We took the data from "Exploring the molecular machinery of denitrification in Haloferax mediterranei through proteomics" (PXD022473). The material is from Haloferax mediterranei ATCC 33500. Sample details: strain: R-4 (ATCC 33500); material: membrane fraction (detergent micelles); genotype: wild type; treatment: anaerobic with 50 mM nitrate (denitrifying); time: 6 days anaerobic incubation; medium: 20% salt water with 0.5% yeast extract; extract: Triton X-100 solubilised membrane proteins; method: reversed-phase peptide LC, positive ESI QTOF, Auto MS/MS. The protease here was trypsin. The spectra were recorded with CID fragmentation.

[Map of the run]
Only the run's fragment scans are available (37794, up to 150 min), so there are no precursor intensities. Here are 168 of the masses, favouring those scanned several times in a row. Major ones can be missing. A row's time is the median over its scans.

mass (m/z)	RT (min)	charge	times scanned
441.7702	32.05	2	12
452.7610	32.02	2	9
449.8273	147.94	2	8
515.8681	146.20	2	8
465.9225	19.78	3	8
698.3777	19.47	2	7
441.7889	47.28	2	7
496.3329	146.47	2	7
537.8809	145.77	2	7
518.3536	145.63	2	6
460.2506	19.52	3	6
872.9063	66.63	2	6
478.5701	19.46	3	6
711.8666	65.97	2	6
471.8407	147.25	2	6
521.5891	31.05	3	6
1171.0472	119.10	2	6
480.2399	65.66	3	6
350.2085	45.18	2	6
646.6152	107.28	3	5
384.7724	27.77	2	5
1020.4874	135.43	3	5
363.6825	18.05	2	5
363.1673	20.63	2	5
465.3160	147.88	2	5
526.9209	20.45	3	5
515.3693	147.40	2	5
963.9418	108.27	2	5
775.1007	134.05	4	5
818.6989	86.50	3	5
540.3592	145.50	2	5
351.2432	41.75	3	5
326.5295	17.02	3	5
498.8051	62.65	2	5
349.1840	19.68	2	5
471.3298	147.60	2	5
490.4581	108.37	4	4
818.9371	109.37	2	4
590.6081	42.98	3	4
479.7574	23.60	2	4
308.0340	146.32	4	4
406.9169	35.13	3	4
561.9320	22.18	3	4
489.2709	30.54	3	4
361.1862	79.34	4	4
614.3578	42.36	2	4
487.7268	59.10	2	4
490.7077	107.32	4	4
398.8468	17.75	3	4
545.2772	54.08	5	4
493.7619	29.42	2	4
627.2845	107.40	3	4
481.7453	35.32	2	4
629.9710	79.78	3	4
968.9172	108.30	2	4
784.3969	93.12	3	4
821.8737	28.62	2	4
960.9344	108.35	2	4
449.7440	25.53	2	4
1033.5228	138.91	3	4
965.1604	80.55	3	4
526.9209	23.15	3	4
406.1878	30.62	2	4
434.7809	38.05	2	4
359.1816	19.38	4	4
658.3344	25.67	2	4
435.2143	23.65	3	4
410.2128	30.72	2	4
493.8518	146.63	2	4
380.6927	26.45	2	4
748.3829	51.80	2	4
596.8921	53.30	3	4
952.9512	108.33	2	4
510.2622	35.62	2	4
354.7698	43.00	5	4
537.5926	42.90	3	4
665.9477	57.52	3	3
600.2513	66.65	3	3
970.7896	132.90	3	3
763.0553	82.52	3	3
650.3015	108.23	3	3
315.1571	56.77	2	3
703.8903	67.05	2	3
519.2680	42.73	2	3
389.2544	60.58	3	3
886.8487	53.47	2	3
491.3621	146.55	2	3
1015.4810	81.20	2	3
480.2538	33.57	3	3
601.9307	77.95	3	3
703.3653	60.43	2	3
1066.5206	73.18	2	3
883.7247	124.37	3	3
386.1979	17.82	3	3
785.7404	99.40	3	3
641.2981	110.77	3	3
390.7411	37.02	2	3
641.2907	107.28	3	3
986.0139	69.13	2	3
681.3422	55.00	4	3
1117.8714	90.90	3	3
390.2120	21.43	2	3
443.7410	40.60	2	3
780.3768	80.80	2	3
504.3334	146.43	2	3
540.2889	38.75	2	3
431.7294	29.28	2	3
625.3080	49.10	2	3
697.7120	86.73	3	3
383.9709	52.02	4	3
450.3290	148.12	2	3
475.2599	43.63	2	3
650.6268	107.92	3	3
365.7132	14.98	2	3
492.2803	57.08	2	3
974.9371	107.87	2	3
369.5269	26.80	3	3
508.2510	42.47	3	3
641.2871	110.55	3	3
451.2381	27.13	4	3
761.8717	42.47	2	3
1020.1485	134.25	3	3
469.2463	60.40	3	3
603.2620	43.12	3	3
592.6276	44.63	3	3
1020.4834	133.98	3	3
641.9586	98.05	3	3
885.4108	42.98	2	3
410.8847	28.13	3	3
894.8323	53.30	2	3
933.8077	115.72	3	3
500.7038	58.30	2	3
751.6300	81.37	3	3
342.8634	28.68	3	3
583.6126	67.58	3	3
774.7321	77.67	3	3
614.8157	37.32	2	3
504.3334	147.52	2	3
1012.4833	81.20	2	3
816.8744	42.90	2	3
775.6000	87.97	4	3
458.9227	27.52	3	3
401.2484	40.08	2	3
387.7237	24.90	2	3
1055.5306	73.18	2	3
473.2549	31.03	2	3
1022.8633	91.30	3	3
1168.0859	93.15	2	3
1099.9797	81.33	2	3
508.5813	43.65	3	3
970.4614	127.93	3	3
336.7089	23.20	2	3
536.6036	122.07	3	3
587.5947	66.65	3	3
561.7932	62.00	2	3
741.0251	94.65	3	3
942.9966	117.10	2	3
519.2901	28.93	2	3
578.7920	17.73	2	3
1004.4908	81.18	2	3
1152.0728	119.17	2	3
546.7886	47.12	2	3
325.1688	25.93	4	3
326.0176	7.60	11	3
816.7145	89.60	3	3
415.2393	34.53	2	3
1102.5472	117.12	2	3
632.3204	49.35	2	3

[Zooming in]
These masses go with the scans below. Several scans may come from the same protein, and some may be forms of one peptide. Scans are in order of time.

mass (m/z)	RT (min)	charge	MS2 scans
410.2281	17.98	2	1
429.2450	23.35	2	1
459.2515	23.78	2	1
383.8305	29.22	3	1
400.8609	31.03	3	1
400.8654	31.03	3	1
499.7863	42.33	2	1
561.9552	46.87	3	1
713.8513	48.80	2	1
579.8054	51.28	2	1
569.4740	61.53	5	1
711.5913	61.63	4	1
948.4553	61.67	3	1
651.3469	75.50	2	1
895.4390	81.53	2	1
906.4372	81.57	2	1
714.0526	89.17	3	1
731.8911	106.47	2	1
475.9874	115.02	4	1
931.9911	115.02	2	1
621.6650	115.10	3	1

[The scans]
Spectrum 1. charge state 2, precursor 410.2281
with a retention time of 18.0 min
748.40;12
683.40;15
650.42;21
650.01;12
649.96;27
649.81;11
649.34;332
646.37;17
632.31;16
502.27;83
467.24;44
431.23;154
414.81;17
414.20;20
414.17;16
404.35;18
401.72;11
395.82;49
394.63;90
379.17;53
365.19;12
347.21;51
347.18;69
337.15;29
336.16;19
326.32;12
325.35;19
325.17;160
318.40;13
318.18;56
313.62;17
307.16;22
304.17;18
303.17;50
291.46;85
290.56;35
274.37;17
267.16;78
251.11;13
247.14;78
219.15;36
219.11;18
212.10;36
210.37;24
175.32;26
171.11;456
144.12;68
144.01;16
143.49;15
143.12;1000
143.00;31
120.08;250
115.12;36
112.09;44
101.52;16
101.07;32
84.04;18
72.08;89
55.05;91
Candidates:
1. AVFAQQR - high
Protein: DNA-directed RNA polymerase subunit Rpo4 (rpoF, I3R876)
Peak assignments:
* 143.12 = a2
* 171.11 = b2
* 649.34 = y5
* 120.08 = imm(F)
* 325.17 = y5^2+
* 431.23 = y3
* 72.08 = imm(V)
* 502.27 = y4
* 247.14 = internal VF
* 318.18 = b3
* 303.17 = y2
* 112.09 = imm(R-17)
* 219.15 = internal VF-28
* 101.07 = imm(Q)
* 219.11 = internal FA
* 84.04 = imm(Q-17)
* 632.31 = y5-17
* 748.40 = y6
* 401.72 = precursor-17^2+

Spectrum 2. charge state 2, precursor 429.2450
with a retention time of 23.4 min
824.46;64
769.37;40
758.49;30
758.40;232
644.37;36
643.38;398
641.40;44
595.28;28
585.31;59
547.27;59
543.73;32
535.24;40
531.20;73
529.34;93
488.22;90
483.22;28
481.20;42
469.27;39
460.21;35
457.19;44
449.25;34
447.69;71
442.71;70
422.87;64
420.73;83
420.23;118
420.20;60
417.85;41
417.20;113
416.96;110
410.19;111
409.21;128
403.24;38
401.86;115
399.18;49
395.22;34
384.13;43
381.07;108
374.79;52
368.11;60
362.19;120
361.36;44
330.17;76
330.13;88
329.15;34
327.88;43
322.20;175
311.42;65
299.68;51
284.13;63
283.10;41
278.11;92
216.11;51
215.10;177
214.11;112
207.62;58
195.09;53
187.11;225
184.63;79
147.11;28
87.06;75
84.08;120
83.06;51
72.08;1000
Candidates: no confident match

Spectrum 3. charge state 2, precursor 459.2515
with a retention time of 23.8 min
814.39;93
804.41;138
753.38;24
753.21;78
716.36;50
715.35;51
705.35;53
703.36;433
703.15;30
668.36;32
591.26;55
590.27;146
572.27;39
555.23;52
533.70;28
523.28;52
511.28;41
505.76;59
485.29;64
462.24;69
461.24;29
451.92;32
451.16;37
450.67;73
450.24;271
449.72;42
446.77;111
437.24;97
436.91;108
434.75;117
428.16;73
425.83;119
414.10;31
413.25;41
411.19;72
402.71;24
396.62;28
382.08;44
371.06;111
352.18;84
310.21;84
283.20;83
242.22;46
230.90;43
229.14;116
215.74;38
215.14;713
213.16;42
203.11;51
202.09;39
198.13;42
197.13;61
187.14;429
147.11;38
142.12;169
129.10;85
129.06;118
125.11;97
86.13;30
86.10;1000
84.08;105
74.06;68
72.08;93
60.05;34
Candidates:
1. LTLEQGEK - fairly high
Protein: Cupin (HFX_2181, I3R6L0)
Peak assignments:
* 86.10 = imm(L/I)
* 215.14 = b2
* 703.36 = y6
* 187.14 = a2
* 450.24 = precursor-18^2+
* 590.27 = y5
* 804.41 = y7
* 310.21 = b3-18
* 197.13 = b2-18
* 572.27 = y5-18
* 147.11 = y1
* 461.24 = y4
* 402.71 = y7^2+
* 753.38 = b7-18

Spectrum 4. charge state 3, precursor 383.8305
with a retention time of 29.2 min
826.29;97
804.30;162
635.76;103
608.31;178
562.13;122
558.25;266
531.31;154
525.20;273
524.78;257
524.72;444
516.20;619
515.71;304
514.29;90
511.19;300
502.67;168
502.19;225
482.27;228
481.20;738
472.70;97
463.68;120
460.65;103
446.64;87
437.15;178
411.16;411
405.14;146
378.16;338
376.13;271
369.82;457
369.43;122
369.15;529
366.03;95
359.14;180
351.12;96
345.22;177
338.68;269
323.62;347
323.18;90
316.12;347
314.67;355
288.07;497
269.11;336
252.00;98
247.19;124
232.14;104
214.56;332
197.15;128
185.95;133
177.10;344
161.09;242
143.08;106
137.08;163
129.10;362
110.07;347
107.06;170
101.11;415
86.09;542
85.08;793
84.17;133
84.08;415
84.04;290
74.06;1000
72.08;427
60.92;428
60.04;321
Candidates: unknown

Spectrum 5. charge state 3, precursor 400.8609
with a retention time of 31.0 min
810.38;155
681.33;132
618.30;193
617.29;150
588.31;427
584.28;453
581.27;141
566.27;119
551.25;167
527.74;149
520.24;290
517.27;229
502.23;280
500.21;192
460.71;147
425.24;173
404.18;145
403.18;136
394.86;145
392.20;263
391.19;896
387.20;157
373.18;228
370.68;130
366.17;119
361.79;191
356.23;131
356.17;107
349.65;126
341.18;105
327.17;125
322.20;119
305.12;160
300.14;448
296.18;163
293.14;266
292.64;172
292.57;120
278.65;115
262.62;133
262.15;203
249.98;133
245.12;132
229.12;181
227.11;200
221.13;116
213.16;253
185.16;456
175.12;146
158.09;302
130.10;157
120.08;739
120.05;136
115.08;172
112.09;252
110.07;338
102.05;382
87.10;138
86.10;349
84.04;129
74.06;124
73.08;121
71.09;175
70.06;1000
Candidates:
1. FAHLDPEESR - high
Protein: DNA-directed RNA polymerase subunit Rpo4 (rpoF, I3R876)
Peak assignments:
* 70.06 = imm(P)
* 391.19 = y3
* 120.08 = imm(F)
* 584.28 = b5
* 300.14 = y5-18^2+
* 102.05 = imm(E)
* 86.10 = imm(L/I)
* 110.07 = imm(H)
* 158.09 = y1-17
* 520.24 = y4
* 502.23 = y4-18
* 112.09 = imm(R-17)
* 373.18 = y3-18
* 262.15 = y2
* 229.12 = internal LD
* 292.64 = b5^2+
* 810.38 = b7
* 617.29 = y5
* 175.12 = y1
* 394.86 = precursor-18^3+
* 245.12 = y2-17
* 681.33 = b6
* 84.04 = imm(E-18)
* 566.27 = b5-18
* 356.17 = b3

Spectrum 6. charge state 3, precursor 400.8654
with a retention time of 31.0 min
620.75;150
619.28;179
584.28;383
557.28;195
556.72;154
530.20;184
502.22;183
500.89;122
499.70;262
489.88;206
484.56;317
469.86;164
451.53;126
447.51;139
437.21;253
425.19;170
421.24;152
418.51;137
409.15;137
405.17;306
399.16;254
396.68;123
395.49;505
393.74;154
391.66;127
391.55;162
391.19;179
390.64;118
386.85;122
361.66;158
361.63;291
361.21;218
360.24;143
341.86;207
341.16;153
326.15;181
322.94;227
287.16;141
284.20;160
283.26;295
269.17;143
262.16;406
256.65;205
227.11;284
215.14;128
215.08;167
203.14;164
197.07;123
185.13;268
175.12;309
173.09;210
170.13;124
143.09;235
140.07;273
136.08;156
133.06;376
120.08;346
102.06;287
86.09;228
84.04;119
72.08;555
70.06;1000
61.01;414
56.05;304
Same precursor as scan 5 and at about the same time. Recurring here: scan 5's b5, y1 and y3.
Candidates:
1. FAHLDPEESR - fairly high
Protein: DNA-directed RNA polymerase subunit Rpo4 (rpoF, I3R876)
Peak assignments:
* 70.06 = imm(P)
* 262.16 = y2
* 584.28 = b5
* 120.08 = imm(F)
* 175.12 = y1
* 102.06 = imm(E)
* 437.21 = internal AHLD
* 86.09 = imm(L/I)
* 502.22 = y4-18
* 391.19 = y3

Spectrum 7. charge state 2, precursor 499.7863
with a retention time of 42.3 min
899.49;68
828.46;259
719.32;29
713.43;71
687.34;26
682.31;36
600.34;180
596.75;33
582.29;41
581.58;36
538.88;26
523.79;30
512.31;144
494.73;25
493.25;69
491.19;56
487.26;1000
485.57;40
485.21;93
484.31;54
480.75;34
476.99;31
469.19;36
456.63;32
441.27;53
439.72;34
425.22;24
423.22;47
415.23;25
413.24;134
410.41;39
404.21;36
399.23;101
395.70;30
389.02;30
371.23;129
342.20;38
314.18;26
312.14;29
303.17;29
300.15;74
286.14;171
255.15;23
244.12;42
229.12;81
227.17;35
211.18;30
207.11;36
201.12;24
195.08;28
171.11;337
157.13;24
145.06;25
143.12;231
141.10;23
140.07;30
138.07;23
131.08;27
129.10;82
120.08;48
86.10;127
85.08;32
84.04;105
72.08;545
Candidates:
1. VADLLPQSR - high
Protein: DNA-directed RNA polymerase subunit Rpo4 (rpoF, I3R876)
Peak assignments:
* 487.26 = y4
* 72.08 = imm(V)
* 171.11 = b2
* 828.46 = y7
* 143.12 = a2
* 600.34 = y5
* 286.14 = b3
* 512.31 = b5
* 413.24 = internal ADLL
* 371.23 = a4
* 86.10 = imm(L/I)
* 84.04 = imm(Q-17)
* 399.23 = b4
* 229.12 = internal DL
* 300.15 = internal ADL
* 713.43 = y6
* 899.49 = y8
* 484.31 = a5
* 342.20 = internal DLL

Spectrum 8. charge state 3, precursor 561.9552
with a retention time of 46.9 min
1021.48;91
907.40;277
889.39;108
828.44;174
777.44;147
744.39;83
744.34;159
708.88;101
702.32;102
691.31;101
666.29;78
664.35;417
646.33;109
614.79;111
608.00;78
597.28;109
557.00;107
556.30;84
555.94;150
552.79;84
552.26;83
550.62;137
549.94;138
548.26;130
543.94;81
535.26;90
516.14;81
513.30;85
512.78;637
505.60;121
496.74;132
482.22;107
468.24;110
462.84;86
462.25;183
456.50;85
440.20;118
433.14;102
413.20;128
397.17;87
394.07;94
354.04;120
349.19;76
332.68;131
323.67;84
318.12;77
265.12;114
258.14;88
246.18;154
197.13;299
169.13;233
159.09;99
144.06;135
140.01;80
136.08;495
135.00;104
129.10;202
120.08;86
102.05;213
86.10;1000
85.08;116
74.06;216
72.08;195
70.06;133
Candidates:
1. EKLDEEYLTTSEVK - fairly high
Protein: DNA-directed RNA polymerase subunit Rpo4 (rpoF, I3R876)
Peak assignments:
* 86.10 = imm(L/I)
* 136.08 = imm(Y)
* 664.35 = y6
* 907.40 = b7
* 102.05 = a1
* 129.10 = y1-18
* 72.08 = imm(V)
* 462.25 = y4
* 744.34 = b6
* 246.18 = y2
* 555.94 = precursor-18^3+
* 777.44 = y7
* 332.68 = y6^2+
* 468.24 = b4-18
* 646.33 = y6-18
* 597.28 = b5-18
* 889.39 = b7-18
* 258.14 = b2
* 323.67 = y6-18^2+
* 552.26 = b9-18^2+

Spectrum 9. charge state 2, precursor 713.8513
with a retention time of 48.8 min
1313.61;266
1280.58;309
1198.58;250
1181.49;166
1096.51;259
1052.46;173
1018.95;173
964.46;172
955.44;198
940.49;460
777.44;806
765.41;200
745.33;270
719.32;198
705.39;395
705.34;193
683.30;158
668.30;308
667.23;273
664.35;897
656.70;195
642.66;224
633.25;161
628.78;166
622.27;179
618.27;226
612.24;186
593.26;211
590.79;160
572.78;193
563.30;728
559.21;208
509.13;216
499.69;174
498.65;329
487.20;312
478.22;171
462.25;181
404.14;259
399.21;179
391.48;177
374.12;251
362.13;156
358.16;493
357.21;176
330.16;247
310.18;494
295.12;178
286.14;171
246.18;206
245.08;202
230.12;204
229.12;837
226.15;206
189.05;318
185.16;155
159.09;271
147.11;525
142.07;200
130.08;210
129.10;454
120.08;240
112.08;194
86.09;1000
Compared with scan 8, the neutral mass is about 257.16 Da lighter. Recurring here: scan 8's y2, y4, y6 and y7. Shifted by that mass: that scan's b6 to 487.20 (b4 here).
Candidates:
1. LDEEYLTTSEVK - high
Protein: DNA-directed RNA polymerase subunit Rpo4 (rpoF, I3R876)
Peak assignments:
* 86.09 = imm(L/I)
* 664.35 = y6
* 229.12 = b2
* 777.44 = y7
* 563.30 = y5
* 147.11 = y1
* 358.16 = b3
* 940.49 = y8
* 129.10 = y1-18
* 487.20 = b4
* 1280.58 = b11
* 745.33 = b6-18
* 1313.61 = y11
* 1198.58 = y10
* 330.16 = a3
* 246.18 = y2
* 245.08 = internal DE
* 705.34 = precursor-17^2+
* 462.25 = y4
* 357.21 = y3-18
* 1052.46 = b9
* 1181.49 = b10
* 590.79 = y10-18^2+

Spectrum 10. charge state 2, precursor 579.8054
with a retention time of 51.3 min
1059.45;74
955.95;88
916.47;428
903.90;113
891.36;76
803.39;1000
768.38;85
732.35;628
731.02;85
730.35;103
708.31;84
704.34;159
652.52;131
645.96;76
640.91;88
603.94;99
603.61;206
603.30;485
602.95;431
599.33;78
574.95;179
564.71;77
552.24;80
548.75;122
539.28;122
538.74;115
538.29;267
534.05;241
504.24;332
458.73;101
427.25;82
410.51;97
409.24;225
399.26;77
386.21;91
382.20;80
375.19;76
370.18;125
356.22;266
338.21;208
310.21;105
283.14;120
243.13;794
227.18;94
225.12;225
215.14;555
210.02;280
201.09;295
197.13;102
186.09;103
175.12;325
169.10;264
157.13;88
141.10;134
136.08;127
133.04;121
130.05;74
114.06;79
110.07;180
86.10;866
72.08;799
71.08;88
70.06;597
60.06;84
Candidates:
1. ELLAEVEAER - high
Protein: DNA-directed RNA polymerase subunit Rpo4 (rpoF, I3R876)
Peak assignments:
* 803.39 = y7
* 86.10 = imm(L/I)
* 72.08 = imm(V)
* 243.13 = b2
* 732.35 = y6
* 215.14 = a2
* 603.30 = y5
* 916.47 = y8
* 504.24 = y4
* 175.12 = y1
* 201.09 = internal AE
* 538.29 = b5-18
* 356.22 = b3
* 409.24 = b4-18
* 225.12 = b2-18
* 338.21 = b3-18
* 458.73 = y8^2+
* 227.18 = internal LL
* 427.25 = b4
* 399.26 = a4
* 375.19 = y3

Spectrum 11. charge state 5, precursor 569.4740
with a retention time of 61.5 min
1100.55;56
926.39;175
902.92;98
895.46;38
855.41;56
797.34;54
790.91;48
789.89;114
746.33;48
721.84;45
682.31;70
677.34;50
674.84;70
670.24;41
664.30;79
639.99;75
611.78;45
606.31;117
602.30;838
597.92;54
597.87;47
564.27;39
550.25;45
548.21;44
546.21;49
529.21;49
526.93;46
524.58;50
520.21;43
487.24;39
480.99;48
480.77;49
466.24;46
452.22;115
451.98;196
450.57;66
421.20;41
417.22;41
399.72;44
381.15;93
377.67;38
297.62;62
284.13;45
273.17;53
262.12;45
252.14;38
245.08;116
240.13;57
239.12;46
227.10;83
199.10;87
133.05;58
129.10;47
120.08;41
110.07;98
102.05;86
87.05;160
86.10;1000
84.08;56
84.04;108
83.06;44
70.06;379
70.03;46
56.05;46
Candidates:
1. [Carbamyl]-AEHTSLDELPEETHAEVFEAHRPR - very low
Protein: Cupin (HFX_2181, I3R6L0), if the peptide is right
Peak assignments:
* 86.10 = imm(L/I)
* 602.30 = y15^3+
* 70.06 = imm(P)
* 926.39 = b8
* 87.05 = a1
* 606.31 = y10^2+
* 245.08 = internal DE
* 789.89 = y13^2+
* 84.04 = imm(E-18)
* 902.92 = y15^2+
* 110.07 = imm(H)
* 381.15 = b3
* 199.10 = internal PE-28
* 102.05 = imm(E)
* 227.10 = internal PE
* 664.30 = b6-18
* 639.99 = y16^3+
* 674.84 = y11^2+
* 682.31 = b6
* 797.34 = b7
* 526.93 = y13^3+
* 120.08 = imm(F)
* 895.46 = y7-17

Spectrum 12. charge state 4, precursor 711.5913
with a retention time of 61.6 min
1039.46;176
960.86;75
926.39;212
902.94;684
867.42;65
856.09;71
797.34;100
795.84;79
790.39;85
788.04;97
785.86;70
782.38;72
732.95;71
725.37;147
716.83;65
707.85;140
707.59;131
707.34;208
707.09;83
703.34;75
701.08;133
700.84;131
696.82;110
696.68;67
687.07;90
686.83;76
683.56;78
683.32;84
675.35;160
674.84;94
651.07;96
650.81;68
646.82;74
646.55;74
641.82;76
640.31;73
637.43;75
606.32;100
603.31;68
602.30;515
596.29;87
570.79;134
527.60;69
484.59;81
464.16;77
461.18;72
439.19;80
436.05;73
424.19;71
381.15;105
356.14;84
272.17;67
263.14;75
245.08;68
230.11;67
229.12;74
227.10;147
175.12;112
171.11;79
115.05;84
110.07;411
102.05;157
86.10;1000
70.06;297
Candidates:
1. [Carbamyl]-AEHTSLDELPEETHAEVFEAHRPR - low
Protein: Cupin (HFX_2181, I3R6L0), if the peptide is right
Peak assignments:
* 86.10 = imm(L/I)
* 902.94 = y15^2+
* 602.30 = y15^3+
* 110.07 = imm(H)
* 70.06 = imm(P)
* 926.39 = b8
* 707.34 = precursor-17^4+
* 1039.46 = b9
* 102.05 = imm(E)
* 227.10 = internal PE
* 725.37 = y12^2+
* 707.85 = precursor-17^4+ 13C2
* 570.79 = y9^2+
* 707.59 = precursor-17^4+ 13C
* 175.12 = y1
* 381.15 = b3
* 606.32 = y10^2+
* 797.34 = b7
* 788.04 = y20^3+
* 674.84 = y11^2+
* 356.14 = internal PEE
* 115.05 = b1
* 707.09 = precursor-18^4+
* 272.17 = y2
* 867.42 = y22^3+

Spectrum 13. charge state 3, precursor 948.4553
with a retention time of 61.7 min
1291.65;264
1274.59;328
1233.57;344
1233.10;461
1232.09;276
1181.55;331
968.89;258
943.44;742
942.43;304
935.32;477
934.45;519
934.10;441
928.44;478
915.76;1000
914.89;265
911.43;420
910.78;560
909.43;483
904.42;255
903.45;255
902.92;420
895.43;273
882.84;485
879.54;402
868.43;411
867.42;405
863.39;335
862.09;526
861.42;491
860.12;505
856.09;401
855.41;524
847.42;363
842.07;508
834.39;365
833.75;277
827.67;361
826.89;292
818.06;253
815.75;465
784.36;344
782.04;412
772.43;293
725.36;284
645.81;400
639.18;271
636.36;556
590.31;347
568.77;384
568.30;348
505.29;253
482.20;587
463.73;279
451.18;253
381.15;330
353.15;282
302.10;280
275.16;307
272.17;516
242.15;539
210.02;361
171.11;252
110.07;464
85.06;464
Candidates:
1. [Carbamyl]-AEHTSLDELPEETHAEVFEAHRPR - low
Protein: Cupin (HFX_2181, I3R6L0), if the peptide is right
Peak assignments:
* 482.20 = b4
* 636.36 = y5
* 272.17 = y2
* 110.07 = imm(H)
* 902.92 = y15^2+
* 568.77 = b10^2+
* 1181.55 = y20^2+
* 381.15 = b3
* 942.43 = precursor-18^3+
* 725.36 = y12^2+
* 353.15 = a3
* 1232.09 = y21^2+
* 895.43 = y7-17

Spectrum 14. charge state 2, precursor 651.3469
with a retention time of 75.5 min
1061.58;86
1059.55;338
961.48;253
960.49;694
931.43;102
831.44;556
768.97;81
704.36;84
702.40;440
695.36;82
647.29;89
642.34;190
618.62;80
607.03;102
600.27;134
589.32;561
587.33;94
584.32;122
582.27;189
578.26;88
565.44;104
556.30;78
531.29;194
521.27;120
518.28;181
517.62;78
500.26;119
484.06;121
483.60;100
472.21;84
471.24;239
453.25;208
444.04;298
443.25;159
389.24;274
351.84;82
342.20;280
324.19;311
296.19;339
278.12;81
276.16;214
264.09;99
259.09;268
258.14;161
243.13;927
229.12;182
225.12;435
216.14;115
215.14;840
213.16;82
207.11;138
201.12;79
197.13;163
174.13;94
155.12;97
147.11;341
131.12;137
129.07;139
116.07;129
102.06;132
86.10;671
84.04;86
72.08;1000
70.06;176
Candidates:
1. ELVEELAELEK - high
Protein: DNA-directed RNA polymerase subunit Rpo4 (rpoF, I3R876)
Peak assignments:
* 72.08 = imm(V)
* 243.13 = b2
* 215.14 = a2
* 960.49 = y8
* 86.10 = imm(L/I)
* 589.32 = y5
* 831.44 = y7
* 702.40 = y6
* 225.12 = b2-18
* 147.11 = y1
* 1059.55 = y9
* 324.19 = b3-18
* 342.20 = b3
* 389.24 = y3
* 259.09 = internal EE
* 471.24 = b4
* 276.16 = y2
* 642.34 = precursor-18^2+
* 582.27 = b5-18
* 229.12 = internal VE
* 518.28 = y4
* 258.14 = y2-18
* 443.25 = a4
* 521.27 = y9-18^2+
* 500.26 = y4-18
* 84.04 = imm(E-18)
* 695.36 = b6-18
* 213.16 = internal LV
* 201.12 = internal VE-28

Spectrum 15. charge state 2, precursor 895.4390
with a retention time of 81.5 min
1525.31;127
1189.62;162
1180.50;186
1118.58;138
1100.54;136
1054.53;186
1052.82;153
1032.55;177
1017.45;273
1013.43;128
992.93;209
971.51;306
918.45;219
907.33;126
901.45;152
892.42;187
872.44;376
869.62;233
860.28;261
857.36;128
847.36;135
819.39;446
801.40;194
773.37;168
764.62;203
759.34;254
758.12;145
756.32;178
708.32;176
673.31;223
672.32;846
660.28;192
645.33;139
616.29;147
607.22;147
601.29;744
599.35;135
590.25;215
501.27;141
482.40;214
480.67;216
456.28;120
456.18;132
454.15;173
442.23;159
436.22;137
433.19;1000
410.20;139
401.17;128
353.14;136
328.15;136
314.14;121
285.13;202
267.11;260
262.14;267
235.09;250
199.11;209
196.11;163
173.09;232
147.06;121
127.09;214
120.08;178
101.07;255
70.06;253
Candidates:
1. AVDDSTAVLVFAPAPTSE - fairly high
Protein: Cupin (HFX_2181, I3R6L0)
Peak assignments:
* 433.19 = y4
* 672.32 = y7
* 601.29 = y6
* 819.39 = y8
* 872.44 = b9
* 971.51 = b10
* 759.34 = b8
* 70.06 = imm(P)
* 235.09 = y2
* 918.45 = y9
* 660.28 = b7
* 120.08 = imm(F)
* 1189.62 = b12
* 1118.58 = b11
* 401.17 = b4

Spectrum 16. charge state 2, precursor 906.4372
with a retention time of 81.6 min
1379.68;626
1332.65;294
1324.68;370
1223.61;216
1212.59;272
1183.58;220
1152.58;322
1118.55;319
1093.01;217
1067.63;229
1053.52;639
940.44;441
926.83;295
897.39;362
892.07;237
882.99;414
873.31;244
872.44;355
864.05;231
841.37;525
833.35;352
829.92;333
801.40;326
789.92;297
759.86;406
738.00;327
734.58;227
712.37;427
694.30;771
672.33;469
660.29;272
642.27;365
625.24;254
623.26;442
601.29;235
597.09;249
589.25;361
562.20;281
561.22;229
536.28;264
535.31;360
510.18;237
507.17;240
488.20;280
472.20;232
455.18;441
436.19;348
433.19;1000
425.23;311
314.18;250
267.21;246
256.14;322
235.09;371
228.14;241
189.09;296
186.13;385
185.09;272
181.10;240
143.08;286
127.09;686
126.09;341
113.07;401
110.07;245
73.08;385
Candidates: not identified

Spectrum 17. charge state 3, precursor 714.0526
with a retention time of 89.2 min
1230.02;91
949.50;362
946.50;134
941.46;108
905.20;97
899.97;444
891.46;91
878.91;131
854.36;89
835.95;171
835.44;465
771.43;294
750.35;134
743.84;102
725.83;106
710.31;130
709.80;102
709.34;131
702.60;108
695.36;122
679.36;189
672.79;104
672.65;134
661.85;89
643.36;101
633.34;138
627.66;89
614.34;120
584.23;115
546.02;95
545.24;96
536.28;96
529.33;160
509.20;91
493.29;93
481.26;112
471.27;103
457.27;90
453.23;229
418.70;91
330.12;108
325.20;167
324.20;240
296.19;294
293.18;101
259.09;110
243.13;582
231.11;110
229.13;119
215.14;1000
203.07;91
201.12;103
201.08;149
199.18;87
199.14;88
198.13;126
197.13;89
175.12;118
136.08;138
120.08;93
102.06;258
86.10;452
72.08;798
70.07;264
Candidates:
1. ELVEELAELEKVDNPTAIK - fairly high
Protein: DNA-directed RNA polymerase subunit Rpo4 (rpoF, I3R876)
Peak assignments:
* 215.14 = a2
* 72.08 = imm(V)
* 243.13 = b2
* 835.44 = y15^2+
* 86.10 = imm(L/I)
* 899.97 = y16^2+
* 949.50 = y17^2+
* 70.07 = imm(P)
* 102.06 = a1
* 324.20 = b3-18
* 453.23 = b4-18
* 529.33 = y5
* 201.08 = internal AE
* 633.34 = b11-18^2+
* 695.36 = b6-18
* 614.34 = y11^2+
* 259.09 = internal EE
* 643.36 = y6
* 493.29 = y9^2+
* 891.46 = y16-17^2+

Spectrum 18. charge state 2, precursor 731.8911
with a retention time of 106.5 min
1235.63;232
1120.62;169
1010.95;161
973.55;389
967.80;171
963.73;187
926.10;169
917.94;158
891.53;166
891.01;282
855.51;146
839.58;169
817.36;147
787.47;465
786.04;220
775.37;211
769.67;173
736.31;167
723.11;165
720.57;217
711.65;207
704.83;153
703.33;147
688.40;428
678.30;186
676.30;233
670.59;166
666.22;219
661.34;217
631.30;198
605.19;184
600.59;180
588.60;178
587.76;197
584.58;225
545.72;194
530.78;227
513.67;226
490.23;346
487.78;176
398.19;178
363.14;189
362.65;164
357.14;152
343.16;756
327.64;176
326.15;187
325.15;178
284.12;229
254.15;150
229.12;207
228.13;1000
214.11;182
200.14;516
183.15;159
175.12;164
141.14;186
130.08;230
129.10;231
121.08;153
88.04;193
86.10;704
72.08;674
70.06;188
Candidates:
1. NLDFWVETLGLR - high
Protein: Diguanylate cyclase (dox, I3R7Z9)
Peak assignments:
* 228.13 = b2
* 343.16 = b3
* 86.10 = imm(L/I)
* 72.08 = imm(V)
* 200.14 = a2
* 787.47 = y7
* 688.40 = y6
* 973.55 = y8
* 490.23 = b4
* 676.30 = b5
* 1235.63 = y10
* 775.37 = b6
* 229.12 = internal LD
* 88.04 = imm(D)
* 325.15 = b3-18
* 1120.62 = y9
* 175.12 = y1

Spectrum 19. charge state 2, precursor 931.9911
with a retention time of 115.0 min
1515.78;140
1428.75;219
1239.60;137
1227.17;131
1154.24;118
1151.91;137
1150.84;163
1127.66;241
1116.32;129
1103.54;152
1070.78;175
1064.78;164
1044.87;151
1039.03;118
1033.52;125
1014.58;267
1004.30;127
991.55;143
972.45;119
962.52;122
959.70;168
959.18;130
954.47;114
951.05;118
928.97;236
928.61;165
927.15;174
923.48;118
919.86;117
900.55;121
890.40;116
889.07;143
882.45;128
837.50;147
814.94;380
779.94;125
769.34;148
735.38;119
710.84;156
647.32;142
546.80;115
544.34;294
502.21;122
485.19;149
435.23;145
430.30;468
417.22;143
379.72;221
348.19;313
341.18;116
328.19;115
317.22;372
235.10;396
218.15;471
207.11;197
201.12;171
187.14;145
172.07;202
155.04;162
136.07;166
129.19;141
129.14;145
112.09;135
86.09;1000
Candidates:
1. YALSGDELDEILNIVAK - high
Protein: DNA-directed RNA polymerase subunit Rpo4 (rpoF, I3R876)
Peak assignments:
* 86.09 = imm(L/I)
* 218.15 = y2
* 430.30 = y4
* 235.10 = b2
* 814.94 = y15^2+
* 317.22 = y3
* 348.19 = b3
* 544.34 = y5
* 1014.58 = y9
* 1127.66 = y10
* 1428.75 = y13
* 207.11 = a2
* 201.12 = y2-17
* 136.07 = imm(Y)
* 435.23 = b4
* 417.22 = b4-18
* 1515.78 = y14
* 923.48 = precursor-17^2+

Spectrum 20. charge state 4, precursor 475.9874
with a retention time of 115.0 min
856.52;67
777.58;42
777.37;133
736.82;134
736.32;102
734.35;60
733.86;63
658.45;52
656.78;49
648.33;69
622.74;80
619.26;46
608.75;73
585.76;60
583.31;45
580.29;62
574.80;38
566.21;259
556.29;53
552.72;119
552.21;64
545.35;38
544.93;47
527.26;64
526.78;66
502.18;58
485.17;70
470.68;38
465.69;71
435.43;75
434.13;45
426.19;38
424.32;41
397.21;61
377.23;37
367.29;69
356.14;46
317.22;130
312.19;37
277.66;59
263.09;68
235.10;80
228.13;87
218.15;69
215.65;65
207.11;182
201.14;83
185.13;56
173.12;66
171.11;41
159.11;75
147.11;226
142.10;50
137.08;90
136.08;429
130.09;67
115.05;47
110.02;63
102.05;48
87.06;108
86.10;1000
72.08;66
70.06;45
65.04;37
Relative to scan 19, the neutral mass is about 37.95 Da heavier. Recurring here: that scan's b2, y2 and y3.
Candidates:
1. YALSGDELDEILNIVAK with a calcium ion in place of two protons (+37.947 Da); the site is not settled - fairly high
Protein: DNA-directed RNA polymerase subunit Rpo4 (rpoF, I3R876)
Peak assignments:
* 86.10 = imm(L/I)
* 136.08 = imm(Y)
* 147.11 = y1
* 207.11 = a2
* 777.37 = y14^2+
* 317.22 = y3
* 87.06 = imm(N)
* 736.32 = b7
* 235.10 = b2
* 159.11 = y3^2+
* 218.15 = y2
* 130.09 = y1-17
* 526.78 = y9^2+
* 72.08 = imm(V)
* 215.65 = y4^2+
* 733.86 = y13^2+
* 185.13 = internal AL
* 583.31 = y10^2+
* 171.11 = internal VA
* 574.80 = y10-17^2+

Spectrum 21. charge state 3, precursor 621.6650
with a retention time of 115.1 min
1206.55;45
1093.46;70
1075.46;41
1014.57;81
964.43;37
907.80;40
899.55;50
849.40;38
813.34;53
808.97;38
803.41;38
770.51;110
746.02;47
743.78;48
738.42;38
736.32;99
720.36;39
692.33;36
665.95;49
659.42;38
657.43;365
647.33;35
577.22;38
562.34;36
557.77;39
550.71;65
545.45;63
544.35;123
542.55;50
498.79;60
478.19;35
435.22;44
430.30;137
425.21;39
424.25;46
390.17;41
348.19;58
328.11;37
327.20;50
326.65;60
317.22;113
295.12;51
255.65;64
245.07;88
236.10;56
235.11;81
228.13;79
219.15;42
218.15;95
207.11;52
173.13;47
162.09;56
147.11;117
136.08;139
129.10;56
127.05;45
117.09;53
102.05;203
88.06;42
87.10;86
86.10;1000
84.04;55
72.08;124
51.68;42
The same neutral mass as scan 19, in a different charge state and at about the same time. The peaks in common include that scan's b2, b3, b4, y2, y3, y4, y5 and y9.
Candidates:
1. YALSGDELDEILNIVAK - high
Protein: DNA-directed RNA polymerase subunit Rpo4 (rpoF, I3R876)
Peak assignments:
* 86.10 = imm(L/I)
* 657.43 = y6
* 102.05 = imm(E)
* 136.08 = imm(Y)
* 430.30 = y4
* 72.08 = imm(V)
* 544.35 = y5
* 147.11 = y1
* 317.22 = y3
* 770.51 = y7
* 736.32 = b7
* 218.15 = y2
* 245.07 = internal DE
* 235.11 = b2
* 1014.57 = y9
* 1093.46 = b10
* 498.79 = y9-18^2+
* 348.19 = b3
* 129.10 = y1-18
* 207.11 = a2
* 899.55 = y8
* 1206.55 = b11
* 435.22 = b4
* 1075.46 = b10-18
* 849.40 = b8
* 964.43 = b9

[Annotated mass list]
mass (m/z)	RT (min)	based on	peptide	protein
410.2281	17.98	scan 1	AVFAQQR	rpoF
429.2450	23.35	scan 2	no label	-
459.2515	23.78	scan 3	LTLEQGEK	Cupin (I3R6L0)
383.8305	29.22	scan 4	no label	-
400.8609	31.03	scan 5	FAHLDPEESR	rpoF
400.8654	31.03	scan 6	FAHLDPEESR	rpoF
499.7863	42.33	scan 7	VADLLPQSR	rpoF
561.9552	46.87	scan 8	EKLDEEYLTTSEVK	rpoF
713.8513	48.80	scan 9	LDEEYLTTSEVK	rpoF
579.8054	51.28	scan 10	ELLAEVEAER	rpoF
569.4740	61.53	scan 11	[Carbamyl]-AEHTSLDELPEETHAEVFEAHRPR (only a guess)	Cupin (I3R6L0), if the peptide is right
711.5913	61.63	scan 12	[Carbamyl]-AEHTSLDELPEETHAEVFEAHRPR (only a guess)	Cupin (I3R6L0), if the peptide is right
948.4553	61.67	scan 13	[Carbamyl]-AEHTSLDELPEETHAEVFEAHRPR (only a guess)	Cupin (I3R6L0), if the peptide is right
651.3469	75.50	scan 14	ELVEELAELEK	rpoF
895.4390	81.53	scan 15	AVDDSTAVLVFAPAPTSE	Cupin (I3R6L0)
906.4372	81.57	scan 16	no label	-
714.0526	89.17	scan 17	ELVEELAELEKVDNPTAIK	rpoF
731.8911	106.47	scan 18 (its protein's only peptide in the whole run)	NLDFWVETLGLR	dox (rests on one peptide)
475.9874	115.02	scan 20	YALSGDELDEILNIVAK, carrying a calcium ion in place of two protons (+37.947 Da) at an undetermined site	rpoF
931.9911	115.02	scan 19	YALSGDELDEILNIVAK	rpoF
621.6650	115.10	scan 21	YALSGDELDEILNIVAK	rpoF

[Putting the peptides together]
- Scans 1, 5, 6, 7, 8, 9, 10, 14, 17, 19, 20 and 21: 9 peptides of DNA-directed RNA polymerase subunit Rpo4 (rpoF, I3R876). These scans cover residues 6-29, 51-88 and 93-116 of its 118 residues.
- Scans 3 and 15: 2 peptides of Cupin (HFX_2181, I3R6L0). These scans cover residues 29-36 and 85-102 of its 102 residues. Scans 11, 12 and 13 may belong here too.